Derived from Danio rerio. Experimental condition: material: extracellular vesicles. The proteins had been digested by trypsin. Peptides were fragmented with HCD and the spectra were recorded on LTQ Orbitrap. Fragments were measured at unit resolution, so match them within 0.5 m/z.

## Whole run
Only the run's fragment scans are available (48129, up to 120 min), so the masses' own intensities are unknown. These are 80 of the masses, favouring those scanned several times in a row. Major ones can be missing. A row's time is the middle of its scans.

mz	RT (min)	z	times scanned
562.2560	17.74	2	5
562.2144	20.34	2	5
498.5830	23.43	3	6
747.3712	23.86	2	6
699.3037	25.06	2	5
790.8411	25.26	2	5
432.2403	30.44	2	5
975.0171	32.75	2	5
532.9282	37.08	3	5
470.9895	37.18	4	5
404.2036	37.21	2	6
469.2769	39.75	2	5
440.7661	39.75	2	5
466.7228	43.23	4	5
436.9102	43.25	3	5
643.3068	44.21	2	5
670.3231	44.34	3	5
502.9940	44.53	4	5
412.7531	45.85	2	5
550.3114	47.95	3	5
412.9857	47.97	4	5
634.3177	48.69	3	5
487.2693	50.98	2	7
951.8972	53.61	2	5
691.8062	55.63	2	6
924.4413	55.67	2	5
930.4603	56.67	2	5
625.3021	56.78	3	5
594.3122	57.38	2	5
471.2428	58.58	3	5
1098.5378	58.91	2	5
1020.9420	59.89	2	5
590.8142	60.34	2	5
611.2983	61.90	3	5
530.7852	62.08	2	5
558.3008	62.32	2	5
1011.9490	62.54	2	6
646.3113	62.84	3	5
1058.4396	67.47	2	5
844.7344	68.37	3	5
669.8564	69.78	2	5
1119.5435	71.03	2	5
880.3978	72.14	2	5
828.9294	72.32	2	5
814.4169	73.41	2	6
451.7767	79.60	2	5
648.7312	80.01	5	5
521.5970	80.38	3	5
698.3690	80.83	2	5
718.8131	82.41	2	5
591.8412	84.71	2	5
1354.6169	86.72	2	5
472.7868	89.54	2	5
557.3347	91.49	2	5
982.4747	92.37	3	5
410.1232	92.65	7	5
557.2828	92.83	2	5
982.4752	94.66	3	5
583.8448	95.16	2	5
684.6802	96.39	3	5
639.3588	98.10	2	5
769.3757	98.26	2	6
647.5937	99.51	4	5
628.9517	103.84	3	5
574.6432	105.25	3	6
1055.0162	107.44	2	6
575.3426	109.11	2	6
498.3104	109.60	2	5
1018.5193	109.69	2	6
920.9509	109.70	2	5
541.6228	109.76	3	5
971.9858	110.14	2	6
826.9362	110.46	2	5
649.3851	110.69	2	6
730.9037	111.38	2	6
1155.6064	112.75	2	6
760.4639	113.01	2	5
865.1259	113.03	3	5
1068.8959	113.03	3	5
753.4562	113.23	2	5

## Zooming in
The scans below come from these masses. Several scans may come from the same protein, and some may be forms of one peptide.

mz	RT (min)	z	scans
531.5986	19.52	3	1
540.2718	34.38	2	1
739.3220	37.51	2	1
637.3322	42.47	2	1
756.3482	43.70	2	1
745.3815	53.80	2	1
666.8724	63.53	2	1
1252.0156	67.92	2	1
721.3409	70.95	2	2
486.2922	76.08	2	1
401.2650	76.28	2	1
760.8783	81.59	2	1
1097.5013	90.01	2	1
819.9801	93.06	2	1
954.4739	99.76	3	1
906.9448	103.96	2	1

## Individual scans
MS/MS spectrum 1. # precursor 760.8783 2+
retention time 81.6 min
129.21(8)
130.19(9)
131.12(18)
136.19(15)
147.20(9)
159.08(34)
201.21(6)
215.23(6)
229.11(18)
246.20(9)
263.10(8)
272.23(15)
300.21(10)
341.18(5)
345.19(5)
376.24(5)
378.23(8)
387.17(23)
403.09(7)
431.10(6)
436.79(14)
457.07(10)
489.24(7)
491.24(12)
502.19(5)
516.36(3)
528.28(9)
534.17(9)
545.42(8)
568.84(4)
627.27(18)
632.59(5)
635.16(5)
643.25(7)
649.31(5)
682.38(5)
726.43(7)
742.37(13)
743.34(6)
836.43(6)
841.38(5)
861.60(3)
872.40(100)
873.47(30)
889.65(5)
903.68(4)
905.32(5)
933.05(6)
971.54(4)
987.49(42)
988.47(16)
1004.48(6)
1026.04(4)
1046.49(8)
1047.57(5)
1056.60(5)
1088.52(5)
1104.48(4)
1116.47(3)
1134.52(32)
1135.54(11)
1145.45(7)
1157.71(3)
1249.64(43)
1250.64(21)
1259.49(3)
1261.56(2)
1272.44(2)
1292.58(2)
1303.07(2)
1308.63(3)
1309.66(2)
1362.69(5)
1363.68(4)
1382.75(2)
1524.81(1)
ID: SALDFDPTEEAVVK - 99%
Assigned peaks:
147.20 y1
246.20 y2
345.19 y3
545.42 y5
872.40 y8
436.79 y8^2+
987.49 y9
1134.52 y10
1249.64 y11
1362.69 y12
159.08 b2
272.23 b3
387.17 b4
534.17 b5
649.31 b6
229.11 y2-NH3
528.28 y5-NH3
1116.47 y10-H2O
516.36 b5-H2O
131.12 a2
873.47 y8 iso1
988.47 y9 iso1
1135.54 y10 iso1
1250.64 y11 iso1
1363.68 y12 iso1

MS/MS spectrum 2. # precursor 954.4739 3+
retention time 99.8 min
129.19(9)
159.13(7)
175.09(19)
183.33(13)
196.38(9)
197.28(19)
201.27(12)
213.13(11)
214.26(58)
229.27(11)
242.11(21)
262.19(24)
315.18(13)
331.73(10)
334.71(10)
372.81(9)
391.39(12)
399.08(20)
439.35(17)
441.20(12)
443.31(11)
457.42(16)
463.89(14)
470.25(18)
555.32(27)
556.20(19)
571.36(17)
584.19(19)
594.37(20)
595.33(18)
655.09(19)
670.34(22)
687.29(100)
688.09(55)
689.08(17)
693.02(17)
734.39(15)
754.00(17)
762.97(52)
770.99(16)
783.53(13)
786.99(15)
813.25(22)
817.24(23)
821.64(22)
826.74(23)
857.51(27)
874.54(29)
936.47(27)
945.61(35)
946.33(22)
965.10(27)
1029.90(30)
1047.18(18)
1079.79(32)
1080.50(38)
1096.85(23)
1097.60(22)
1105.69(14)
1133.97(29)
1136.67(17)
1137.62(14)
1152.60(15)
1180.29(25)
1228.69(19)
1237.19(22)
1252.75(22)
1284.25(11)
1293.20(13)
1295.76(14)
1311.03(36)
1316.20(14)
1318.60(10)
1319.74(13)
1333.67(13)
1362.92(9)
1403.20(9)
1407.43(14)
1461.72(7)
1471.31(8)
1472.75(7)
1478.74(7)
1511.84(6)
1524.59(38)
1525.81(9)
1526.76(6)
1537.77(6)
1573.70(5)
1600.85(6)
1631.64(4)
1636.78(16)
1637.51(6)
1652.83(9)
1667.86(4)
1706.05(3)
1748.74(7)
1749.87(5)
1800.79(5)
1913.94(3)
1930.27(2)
ID: QIFNSLTEYIQGPC(cam)IGNQQSLAHSR - 99%
Assigned peaks:
175.09 y1
262.19 y2
399.08 y3
470.25 y4
670.34 y6
463.89 y8^2+
734.39 y13^2+
1524.59 y14
762.97 y14^2+
1652.83 y15
965.10 y17^2+
1029.90 y18^2+
1080.50 y19^2+
1136.67 y20^2+
1180.29 y21^2+
1237.19 y22^2+
1311.03 y23^2+
242.11 b2
1096.85 b19^2+
754.00 y14-H2O^2+
1748.74 y16-NH3
1319.74 b11-H2O
214.26 a2
826.74 b14^2+ or y15^2+
1749.87 y16-NH3 iso1

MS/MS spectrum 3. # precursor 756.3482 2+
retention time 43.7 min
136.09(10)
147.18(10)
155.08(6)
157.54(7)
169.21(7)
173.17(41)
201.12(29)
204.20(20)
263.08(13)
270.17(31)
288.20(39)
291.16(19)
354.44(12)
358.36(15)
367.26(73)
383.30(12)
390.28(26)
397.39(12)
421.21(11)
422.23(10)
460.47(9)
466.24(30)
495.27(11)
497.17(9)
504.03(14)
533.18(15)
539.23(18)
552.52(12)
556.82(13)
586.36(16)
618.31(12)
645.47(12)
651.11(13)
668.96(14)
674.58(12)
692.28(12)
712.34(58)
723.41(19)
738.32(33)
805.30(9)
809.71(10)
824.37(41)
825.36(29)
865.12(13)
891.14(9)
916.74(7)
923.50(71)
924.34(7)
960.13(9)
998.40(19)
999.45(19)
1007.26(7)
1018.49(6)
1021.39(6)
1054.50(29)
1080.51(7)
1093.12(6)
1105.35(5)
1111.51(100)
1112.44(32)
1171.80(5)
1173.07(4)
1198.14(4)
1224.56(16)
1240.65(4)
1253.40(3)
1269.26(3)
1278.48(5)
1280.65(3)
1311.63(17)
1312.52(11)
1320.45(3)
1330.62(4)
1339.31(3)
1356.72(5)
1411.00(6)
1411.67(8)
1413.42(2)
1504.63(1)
ID: AESLGMVTEEGSSSK - 99%
Assigned peaks:
147.18 y1
723.41 y7
824.37 y8
923.50 y9
1054.50 y10
1111.51 y11
1224.56 y12
1311.63 y13
201.12 b2
288.20 b3
1278.48 b13
390.28 y4-H2O
270.17 b3-H2O
383.30 b4-H2O
173.17 a2
924.34 y9 iso1
1112.44 y11 iso1
1312.52 y13 iso1

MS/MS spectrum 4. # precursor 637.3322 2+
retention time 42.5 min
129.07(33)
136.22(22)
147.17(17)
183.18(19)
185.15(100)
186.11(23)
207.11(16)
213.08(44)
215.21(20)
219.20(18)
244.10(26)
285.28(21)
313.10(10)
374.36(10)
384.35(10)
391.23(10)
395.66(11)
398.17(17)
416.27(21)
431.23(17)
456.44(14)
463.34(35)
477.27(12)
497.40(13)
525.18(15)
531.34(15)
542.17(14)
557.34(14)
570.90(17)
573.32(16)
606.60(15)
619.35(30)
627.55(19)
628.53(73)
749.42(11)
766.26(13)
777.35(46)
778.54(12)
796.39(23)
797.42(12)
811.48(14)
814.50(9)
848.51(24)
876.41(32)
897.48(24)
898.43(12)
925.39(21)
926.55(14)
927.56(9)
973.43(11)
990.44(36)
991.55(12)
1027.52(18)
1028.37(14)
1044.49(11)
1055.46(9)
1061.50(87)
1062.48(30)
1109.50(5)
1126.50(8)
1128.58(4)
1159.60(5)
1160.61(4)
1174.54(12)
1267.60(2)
ID: VIANVC(cam)EGGLNK - 99%
Assigned peaks:
147.17 y1
374.36 y3
431.23 y4
777.35 y7
876.41 y8
990.44 y9
1061.50 y10
531.34 y10^2+
1174.54 y11
213.08 b2
398.17 b4
497.40 b5
129.07 y1-H2O
244.10 y2-NH3
973.43 y9-NH3
1044.49 y10-NH3
1109.50 b11-H2O
185.15 a2
628.53 parent-H2O^2+
778.54 y7 iso1
991.55 y9 iso1
1062.48 y10 iso1

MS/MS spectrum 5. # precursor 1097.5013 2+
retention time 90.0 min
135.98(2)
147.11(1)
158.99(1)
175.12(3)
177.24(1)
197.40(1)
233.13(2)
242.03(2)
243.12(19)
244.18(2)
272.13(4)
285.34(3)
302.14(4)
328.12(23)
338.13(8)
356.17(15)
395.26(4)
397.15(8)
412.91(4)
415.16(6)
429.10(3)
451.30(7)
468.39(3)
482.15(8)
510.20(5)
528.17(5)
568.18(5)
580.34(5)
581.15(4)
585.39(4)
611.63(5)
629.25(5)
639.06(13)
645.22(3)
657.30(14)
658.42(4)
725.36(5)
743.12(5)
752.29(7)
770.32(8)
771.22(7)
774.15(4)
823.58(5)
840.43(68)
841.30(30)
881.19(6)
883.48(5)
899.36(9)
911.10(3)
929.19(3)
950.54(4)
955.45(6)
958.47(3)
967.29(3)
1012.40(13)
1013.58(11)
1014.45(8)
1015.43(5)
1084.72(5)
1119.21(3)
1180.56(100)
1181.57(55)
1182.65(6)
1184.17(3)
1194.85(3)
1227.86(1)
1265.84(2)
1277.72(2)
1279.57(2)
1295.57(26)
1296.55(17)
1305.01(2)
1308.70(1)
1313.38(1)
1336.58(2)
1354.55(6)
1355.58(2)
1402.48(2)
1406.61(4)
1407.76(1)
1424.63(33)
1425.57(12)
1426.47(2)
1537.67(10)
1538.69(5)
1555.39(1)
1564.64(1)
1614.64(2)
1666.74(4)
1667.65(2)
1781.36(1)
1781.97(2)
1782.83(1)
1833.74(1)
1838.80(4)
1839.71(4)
ID: AGGGIGDEIEDPAGDPYELYR - 99%
Assigned peaks:
175.12 y1
451.30 y3
580.34 y4
840.43 y6
955.45 y7
1012.40 y8
1180.56 y10
1295.57 y11
1424.63 y12
1537.67 y13
1666.74 y14
243.12 b4
356.17 b5
528.17 b7
657.30 b8
770.32 b9
899.36 b10
1014.45 b11
1354.55 b15
1614.64 b17
725.36 y5-H2O
1406.61 y12-H2O
395.26 b6-H2O
510.20 b7-H2O
752.29 b9-H2O
1336.58 b15-H2O
328.12 a5
629.25 a8
658.42 b8 iso1
841.30 y6 iso1
1015.43 b11 iso1
1181.57 y10 iso1
1296.55 y11 iso1
1355.58 b15 iso1
1407.76 y12-H2O iso1
1425.57 y12 iso1
1538.69 y13 iso1
1667.65 y14 iso1

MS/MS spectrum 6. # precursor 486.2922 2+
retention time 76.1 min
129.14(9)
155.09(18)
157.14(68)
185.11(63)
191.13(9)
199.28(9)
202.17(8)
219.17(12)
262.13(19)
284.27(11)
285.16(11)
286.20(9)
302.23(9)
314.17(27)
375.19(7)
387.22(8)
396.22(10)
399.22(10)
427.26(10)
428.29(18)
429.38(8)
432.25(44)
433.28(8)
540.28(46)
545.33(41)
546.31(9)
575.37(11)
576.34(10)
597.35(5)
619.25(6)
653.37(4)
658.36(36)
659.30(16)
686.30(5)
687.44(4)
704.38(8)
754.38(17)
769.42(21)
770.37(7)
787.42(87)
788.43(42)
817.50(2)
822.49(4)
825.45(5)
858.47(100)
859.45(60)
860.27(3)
ID: IAELLGLDK - 99%
Assigned peaks:
262.13 y2
375.19 y3
432.25 y4
545.33 y5
658.36 y6
787.42 y7
858.47 y8
185.11 b2
314.17 b3
427.26 b4
540.28 b5
597.35 b6
825.45 b8
129.14 y1-H2O
769.42 y7-H2O
157.14 a2
399.22 a4
433.28 y4 iso1
546.31 y5 iso1
659.30 y6 iso1
788.43 y7 iso1
859.45 y8 iso1

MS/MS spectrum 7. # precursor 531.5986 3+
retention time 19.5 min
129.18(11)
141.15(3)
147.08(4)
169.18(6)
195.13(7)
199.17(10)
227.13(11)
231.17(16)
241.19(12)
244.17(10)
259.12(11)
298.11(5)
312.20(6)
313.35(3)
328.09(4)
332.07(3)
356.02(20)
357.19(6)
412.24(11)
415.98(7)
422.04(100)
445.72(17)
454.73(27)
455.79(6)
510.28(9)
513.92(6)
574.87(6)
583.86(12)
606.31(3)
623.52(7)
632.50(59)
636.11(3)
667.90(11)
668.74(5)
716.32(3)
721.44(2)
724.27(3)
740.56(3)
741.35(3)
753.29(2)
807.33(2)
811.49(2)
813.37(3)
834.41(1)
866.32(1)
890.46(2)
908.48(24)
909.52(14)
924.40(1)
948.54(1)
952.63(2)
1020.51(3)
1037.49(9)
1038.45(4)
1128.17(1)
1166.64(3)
ID: EEAPEEPAAEKPAPK - 99%
Assigned peaks:
147.08 y1
244.17 y2
412.24 y4
740.56 y7
811.49 y8
908.48 y9
454.73 y9^2+
1037.49 y10
1166.64 y11
583.86 y11^2+
632.50 y12^2+
422.04 y12^3+
667.90 y13^2+
259.12 b2
924.40 b9
129.18 y1-H2O
227.13 y2-NH3
890.46 y9-H2O
1020.51 y10-NH3
510.28 y10-H2O^2+
574.87 y11-H2O^2+
312.20 b3-H2O
231.17 a2
445.72 y9-H2O^2+ or y13^3+
909.52 y9 iso1
1038.45 y10 iso1

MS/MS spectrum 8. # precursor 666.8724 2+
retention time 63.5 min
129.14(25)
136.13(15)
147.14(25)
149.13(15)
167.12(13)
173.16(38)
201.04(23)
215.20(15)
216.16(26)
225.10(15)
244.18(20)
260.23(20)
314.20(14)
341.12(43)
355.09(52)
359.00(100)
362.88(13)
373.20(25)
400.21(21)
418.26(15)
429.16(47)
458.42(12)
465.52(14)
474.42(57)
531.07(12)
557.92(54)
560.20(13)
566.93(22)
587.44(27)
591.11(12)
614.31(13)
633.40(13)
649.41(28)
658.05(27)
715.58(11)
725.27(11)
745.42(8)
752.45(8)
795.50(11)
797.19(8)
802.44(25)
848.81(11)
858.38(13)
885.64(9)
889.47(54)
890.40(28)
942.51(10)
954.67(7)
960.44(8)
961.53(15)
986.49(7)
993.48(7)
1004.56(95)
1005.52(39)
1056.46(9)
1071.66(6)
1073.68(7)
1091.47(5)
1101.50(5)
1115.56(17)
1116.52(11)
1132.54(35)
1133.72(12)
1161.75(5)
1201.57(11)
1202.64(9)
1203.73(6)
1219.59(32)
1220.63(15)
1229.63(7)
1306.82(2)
ID: LSQDSSQITLLK - 99%
Assigned peaks:
147.14 y1
260.23 y2
373.20 y3
474.42 y4
587.44 y5
802.44 y7
889.47 y8
1004.56 y9
1132.54 y10
566.93 y10^2+
1219.59 y11
201.04 b2
531.07 b5
960.44 b9
1073.68 b10
129.14 y1-H2O
986.49 y9-H2O
1115.56 y10-NH3
557.92 y10-H2O^2+
1201.57 y11-H2O
1056.46 b10-NH3
173.16 a2
658.05 parent-H2O^2+
890.40 y8 iso1
1005.52 y9 iso1
1116.52 y10-NH3 iso1
1133.72 y10 iso1
1202.64 y11-H2O iso1
1220.63 y11 iso1

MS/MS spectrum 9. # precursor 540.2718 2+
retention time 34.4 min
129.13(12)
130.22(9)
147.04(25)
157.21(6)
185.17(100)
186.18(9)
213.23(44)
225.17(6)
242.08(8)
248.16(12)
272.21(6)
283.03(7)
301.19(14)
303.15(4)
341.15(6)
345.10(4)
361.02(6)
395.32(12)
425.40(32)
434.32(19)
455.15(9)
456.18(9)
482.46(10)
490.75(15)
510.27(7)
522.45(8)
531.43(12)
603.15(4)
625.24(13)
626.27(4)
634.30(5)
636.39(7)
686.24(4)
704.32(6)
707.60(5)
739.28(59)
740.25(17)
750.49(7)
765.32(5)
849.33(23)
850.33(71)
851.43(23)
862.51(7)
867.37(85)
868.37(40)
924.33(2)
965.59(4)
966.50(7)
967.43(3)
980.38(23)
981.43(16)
ID: VLQNDDFTK - 99%
Assigned peaks:
147.04 y1
248.16 y2
395.32 y3
510.27 y4
625.24 y5
739.28 y6
867.37 y7
434.32 y7^2+
980.38 y8
490.75 y8^2+
213.23 b2
341.15 b3
455.15 b4
129.13 y1-H2O
849.33 y7-H2O
850.33 y7-NH3
185.17 a2
531.43 parent-H2O^2+
626.27 y5 iso1
740.25 y6 iso1
851.43 y7-NH3 iso1
868.37 y7 iso1
981.43 y8 iso1

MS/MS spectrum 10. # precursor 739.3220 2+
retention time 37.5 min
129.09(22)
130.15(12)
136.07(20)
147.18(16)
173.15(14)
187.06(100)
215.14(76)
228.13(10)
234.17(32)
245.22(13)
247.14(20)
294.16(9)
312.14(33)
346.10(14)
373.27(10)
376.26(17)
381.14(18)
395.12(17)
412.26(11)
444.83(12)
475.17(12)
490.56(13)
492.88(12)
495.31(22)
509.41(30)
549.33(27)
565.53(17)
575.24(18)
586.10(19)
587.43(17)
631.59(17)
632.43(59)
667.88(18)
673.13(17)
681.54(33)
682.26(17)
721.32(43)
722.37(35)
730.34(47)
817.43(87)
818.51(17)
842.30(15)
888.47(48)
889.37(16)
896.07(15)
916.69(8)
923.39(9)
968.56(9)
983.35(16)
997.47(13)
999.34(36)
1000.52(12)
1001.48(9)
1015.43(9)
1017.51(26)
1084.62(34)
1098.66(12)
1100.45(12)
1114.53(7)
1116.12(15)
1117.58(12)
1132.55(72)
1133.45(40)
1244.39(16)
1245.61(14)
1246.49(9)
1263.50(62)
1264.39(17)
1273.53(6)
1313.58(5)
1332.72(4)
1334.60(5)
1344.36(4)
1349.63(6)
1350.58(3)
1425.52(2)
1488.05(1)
ID: DVMDEAGQHNFSK - 99%
Assigned peaks:
147.18 y1
234.17 y2
495.31 y4
817.43 y7
888.47 y8
444.83 y8^2+
1017.51 y9
509.41 y9^2+
1132.55 y10
1263.50 y11
215.14 b2
346.10 b3
983.35 b9
549.33 b10^2+
1244.39 b11
129.09 y1-H2O
1114.53 y10-H2O
1313.58 b12-H2O
187.06 a2
381.14 y3 or y6^2+
632.43 y5 or y11^2+
730.34 parent-H2O^2+
818.51 y7 iso1
889.37 y8 iso1
1133.45 y10 iso1
1264.39 y11 iso1

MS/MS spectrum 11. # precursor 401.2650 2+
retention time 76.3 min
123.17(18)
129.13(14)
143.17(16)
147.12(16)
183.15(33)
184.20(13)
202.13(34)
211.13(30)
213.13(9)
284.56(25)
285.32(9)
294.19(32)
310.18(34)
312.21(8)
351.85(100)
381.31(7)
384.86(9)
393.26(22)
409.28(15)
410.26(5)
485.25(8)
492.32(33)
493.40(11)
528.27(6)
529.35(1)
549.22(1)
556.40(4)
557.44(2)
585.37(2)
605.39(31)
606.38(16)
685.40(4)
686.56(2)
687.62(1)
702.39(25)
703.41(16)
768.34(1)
ID: VPLVVFK - 99%
Assigned peaks:
147.12 y1
294.19 y2
393.26 y3
492.32 y4
605.39 y5
702.39 y6
351.85 y6^2+
310.18 b3
409.28 b4
129.13 y1-H2O
685.40 y6-NH3
381.31 a4
410.26 b4 iso1
493.40 y4 iso1
606.38 y5 iso1
686.56 y6-NH3 iso1

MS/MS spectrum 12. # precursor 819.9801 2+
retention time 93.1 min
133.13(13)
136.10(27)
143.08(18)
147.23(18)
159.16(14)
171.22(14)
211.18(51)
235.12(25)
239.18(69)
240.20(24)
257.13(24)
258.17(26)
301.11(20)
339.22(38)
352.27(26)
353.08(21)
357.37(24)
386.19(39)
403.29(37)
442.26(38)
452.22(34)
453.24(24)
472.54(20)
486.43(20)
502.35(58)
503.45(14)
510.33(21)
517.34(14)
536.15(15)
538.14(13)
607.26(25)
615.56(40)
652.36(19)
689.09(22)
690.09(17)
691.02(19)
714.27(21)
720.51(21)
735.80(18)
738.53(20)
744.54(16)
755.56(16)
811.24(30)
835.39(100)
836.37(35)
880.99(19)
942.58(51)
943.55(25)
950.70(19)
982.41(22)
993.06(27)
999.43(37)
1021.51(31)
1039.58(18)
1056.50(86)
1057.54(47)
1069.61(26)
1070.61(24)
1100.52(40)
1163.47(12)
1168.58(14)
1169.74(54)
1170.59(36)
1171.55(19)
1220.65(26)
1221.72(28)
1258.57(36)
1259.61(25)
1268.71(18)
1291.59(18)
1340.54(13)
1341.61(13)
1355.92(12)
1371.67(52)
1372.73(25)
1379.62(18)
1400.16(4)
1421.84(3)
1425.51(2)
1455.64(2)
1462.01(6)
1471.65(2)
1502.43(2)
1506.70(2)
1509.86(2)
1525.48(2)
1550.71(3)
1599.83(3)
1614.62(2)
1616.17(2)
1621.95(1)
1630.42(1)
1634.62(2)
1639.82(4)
ID: LGISVLNGGNVLVQQK - 99%
Assigned peaks:
147.23 y1
403.29 y3
502.35 y4
615.56 y5
942.58 y9
1056.50 y10
1169.74 y11
1268.71 y12
1355.92 y13
171.22 b2
257.13 y2-H2O
258.17 y2-NH3
1039.58 y10-NH3
143.08 a2
811.24 parent-H2O^2+
503.45 y4 iso1
943.55 y9 iso1
1057.54 y10 iso1
1170.59 y11 iso1

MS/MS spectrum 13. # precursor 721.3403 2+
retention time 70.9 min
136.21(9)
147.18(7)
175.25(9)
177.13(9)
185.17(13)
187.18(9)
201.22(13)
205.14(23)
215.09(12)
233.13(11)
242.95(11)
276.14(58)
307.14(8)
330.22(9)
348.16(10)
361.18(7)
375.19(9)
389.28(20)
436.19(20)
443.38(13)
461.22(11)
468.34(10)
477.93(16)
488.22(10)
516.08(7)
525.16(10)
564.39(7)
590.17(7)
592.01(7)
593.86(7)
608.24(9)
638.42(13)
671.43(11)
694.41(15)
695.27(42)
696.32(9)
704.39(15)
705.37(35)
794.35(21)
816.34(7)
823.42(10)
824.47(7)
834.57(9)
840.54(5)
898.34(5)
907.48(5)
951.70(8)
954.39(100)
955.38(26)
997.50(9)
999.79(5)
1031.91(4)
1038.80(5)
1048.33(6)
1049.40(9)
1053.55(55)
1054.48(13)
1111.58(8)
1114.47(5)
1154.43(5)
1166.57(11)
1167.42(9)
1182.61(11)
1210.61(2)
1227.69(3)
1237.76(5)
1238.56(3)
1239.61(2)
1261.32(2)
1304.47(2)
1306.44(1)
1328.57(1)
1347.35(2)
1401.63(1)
ID: GFALVC(cam)VGSDSSSR - 99%
Assigned peaks:
175.25 y1
436.19 y4
638.42 y6
695.27 y7
348.16 y7^2+
794.35 y8
954.39 y9
477.93 y9^2+
1053.55 y10
1166.57 y11
205.14 b2
276.14 b3
389.28 b4
488.22 b5
187.18 b2-H2O
177.13 a2
361.18 a4
696.32 y7 iso1
955.38 y9 iso1
1054.48 y10 iso1
1167.42 y11 iso1

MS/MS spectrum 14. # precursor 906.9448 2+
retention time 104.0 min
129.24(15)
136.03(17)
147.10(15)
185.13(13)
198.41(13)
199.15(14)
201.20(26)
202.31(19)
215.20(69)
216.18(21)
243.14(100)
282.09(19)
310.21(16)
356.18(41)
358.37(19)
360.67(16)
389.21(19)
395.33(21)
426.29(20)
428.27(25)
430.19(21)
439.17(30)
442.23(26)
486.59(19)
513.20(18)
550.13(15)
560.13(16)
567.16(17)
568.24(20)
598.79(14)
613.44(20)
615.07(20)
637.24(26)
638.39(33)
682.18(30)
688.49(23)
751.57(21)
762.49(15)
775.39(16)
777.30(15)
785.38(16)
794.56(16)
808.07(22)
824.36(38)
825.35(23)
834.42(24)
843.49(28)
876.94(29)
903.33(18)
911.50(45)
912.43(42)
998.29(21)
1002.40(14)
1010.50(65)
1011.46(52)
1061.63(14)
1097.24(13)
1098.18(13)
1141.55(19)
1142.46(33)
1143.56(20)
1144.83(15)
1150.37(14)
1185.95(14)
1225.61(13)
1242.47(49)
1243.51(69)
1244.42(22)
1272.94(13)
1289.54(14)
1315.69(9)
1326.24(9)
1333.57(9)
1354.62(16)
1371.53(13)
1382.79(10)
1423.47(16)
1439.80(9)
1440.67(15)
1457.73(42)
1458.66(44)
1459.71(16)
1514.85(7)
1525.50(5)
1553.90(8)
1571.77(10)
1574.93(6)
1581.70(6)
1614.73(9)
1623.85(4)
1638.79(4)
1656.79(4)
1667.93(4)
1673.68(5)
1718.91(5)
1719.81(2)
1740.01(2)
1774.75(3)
ID: ELISQTMVSWAQEYK - 99%
Assigned peaks:
147.10 y1
310.21 y2
439.17 y3
567.16 y4
638.39 y5
824.36 y6
911.50 y7
1010.50 y8
1141.55 y9
1242.47 y10
1457.73 y12
243.14 b2
356.18 b3
129.24 y1-H2O
1225.61 y10-NH3
1440.67 y12-NH3
785.38 b7-H2O
215.20 a2
1638.79 a14
136.03 imm Y
825.35 y6 iso1
1011.46 y8 iso1
1458.66 y12 iso1

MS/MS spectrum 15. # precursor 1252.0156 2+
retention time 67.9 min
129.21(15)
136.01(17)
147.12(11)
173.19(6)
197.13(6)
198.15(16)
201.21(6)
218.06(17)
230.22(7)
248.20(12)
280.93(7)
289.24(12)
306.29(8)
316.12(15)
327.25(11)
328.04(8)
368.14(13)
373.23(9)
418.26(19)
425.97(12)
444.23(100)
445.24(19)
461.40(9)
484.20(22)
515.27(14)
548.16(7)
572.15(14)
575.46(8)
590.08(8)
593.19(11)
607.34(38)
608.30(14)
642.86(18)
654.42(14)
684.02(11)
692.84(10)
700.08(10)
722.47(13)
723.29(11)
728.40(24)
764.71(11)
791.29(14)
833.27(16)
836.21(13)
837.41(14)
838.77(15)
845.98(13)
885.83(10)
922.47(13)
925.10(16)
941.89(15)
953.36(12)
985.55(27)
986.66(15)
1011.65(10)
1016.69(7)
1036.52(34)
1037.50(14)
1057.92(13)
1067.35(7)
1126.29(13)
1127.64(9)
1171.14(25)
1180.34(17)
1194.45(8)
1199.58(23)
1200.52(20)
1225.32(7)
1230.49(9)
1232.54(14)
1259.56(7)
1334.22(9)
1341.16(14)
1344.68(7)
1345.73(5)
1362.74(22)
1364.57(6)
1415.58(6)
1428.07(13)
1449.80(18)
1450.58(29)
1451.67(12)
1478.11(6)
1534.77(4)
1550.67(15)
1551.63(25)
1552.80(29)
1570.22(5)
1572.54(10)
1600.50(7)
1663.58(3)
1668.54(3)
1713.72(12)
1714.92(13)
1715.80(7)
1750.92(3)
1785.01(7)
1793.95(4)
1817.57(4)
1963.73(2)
ID: GC(cam)AEGDEAYTSYYNEADYPVTK - 99%
Assigned peaks:
147.12 y1
248.20 y2
444.23 y4
607.34 y5
722.47 y6
922.47 y8
1036.52 y9
1199.58 y10
1362.74 y11
1449.80 y12
1550.67 y13
1713.72 y14
1785.01 y15
218.06 b2
289.24 b3
418.26 b4
590.08 b6
953.36 b9
129.21 y1-H2O
230.22 y2-H2O
1344.68 y11-H2O
572.15 b6-H2O
136.01 imm Y
445.24 y4 iso1
608.30 y5 iso1
1037.50 y9 iso1
1200.52 y10 iso1
1345.73 y11-H2O iso1

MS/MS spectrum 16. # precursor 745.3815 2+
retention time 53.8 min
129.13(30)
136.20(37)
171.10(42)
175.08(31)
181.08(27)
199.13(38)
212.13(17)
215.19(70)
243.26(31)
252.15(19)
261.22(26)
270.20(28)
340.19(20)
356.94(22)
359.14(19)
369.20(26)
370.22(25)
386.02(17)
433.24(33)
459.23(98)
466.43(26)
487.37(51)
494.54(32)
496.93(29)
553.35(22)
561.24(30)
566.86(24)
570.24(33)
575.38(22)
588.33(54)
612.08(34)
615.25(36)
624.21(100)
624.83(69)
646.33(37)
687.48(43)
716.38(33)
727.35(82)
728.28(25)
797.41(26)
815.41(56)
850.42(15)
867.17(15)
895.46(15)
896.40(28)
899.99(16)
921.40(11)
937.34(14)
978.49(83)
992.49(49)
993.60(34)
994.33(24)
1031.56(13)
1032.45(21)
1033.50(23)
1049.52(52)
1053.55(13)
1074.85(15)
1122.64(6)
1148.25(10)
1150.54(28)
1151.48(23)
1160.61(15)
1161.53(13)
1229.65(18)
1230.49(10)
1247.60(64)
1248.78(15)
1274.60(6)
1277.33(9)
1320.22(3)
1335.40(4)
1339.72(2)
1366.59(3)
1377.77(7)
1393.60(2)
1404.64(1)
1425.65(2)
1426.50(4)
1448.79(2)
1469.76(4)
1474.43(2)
ID: ELPTAYQVEPNTK - 99%
Assigned peaks:
459.23 y4
588.33 y5
687.48 y6
815.41 y7
978.49 y8
1049.52 y9
1150.54 y10
1247.60 y11
624.21 y11^2+
243.26 b2
340.19 b3
129.13 y1-H2O
570.24 y5-H2O
797.41 y7-H2O
1032.45 y9-NH3
566.86 y10-H2O^2+
1229.65 y11-H2O
215.19 a2
1031.56 b9 or y9-H2O
136.20 imm Y
1151.48 y10 iso1
1230.49 y11-H2O iso1
1248.78 y11 iso1

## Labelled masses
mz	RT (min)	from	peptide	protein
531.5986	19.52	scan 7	EEAPEEPAAEKPAPK	ryr3
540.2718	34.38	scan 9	VLQNDDFTK	ryr3
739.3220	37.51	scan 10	DVMDEAGQHNFSK	ryr3
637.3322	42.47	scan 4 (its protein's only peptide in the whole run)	VIANVC(cam)EGGLNK	sorcs2 (rests on one peptide)
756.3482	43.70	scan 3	AESLGMVTEEGSSSK	ryr3
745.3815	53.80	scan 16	ELPTAYQVEPNTK	ryr3
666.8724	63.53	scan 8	LSQDSSQITLLK	ryr3
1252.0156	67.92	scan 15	GC(cam)AEGDEAYTSYYNEADYPVTK	Zona pellucida sperm-binding protein 4 (F1QNI8)
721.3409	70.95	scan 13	GFALVC(cam)VGSDSSSR	cpsf6
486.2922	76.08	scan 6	IAELLGLDK	ryr3
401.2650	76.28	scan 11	VPLVVFK	ryr3
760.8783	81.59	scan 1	SALDFDPTEEAVVK	ryr3
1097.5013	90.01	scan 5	AGGGIGDEIEDPAGDPYELYR	ryr3
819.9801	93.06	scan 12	LGISVLNGGNVLVQQK	ryr3
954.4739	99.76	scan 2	QIFNSLTEYIQGPC(cam)IGNQQSLAHSR	ryr3
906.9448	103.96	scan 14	ELISQTMVSWAQEYK	ryr3

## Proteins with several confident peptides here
- Scans 1, 2, 3, 5, 6, 7, 8, 9, 10, 11, 12, 14 and 16: 13 peptides of Ryanodine receptor 3 isoform X3 (ryr3, A0A8M3AWD0). These scans cover residues 1434-1446, 1969-1983, 3658-3673, 3711-3734, 3793-3805, 3812-3836, 3855-3866, 4347-4361, 4487-4493, 4558-4580 and 4713-4733 of its 4857 residues.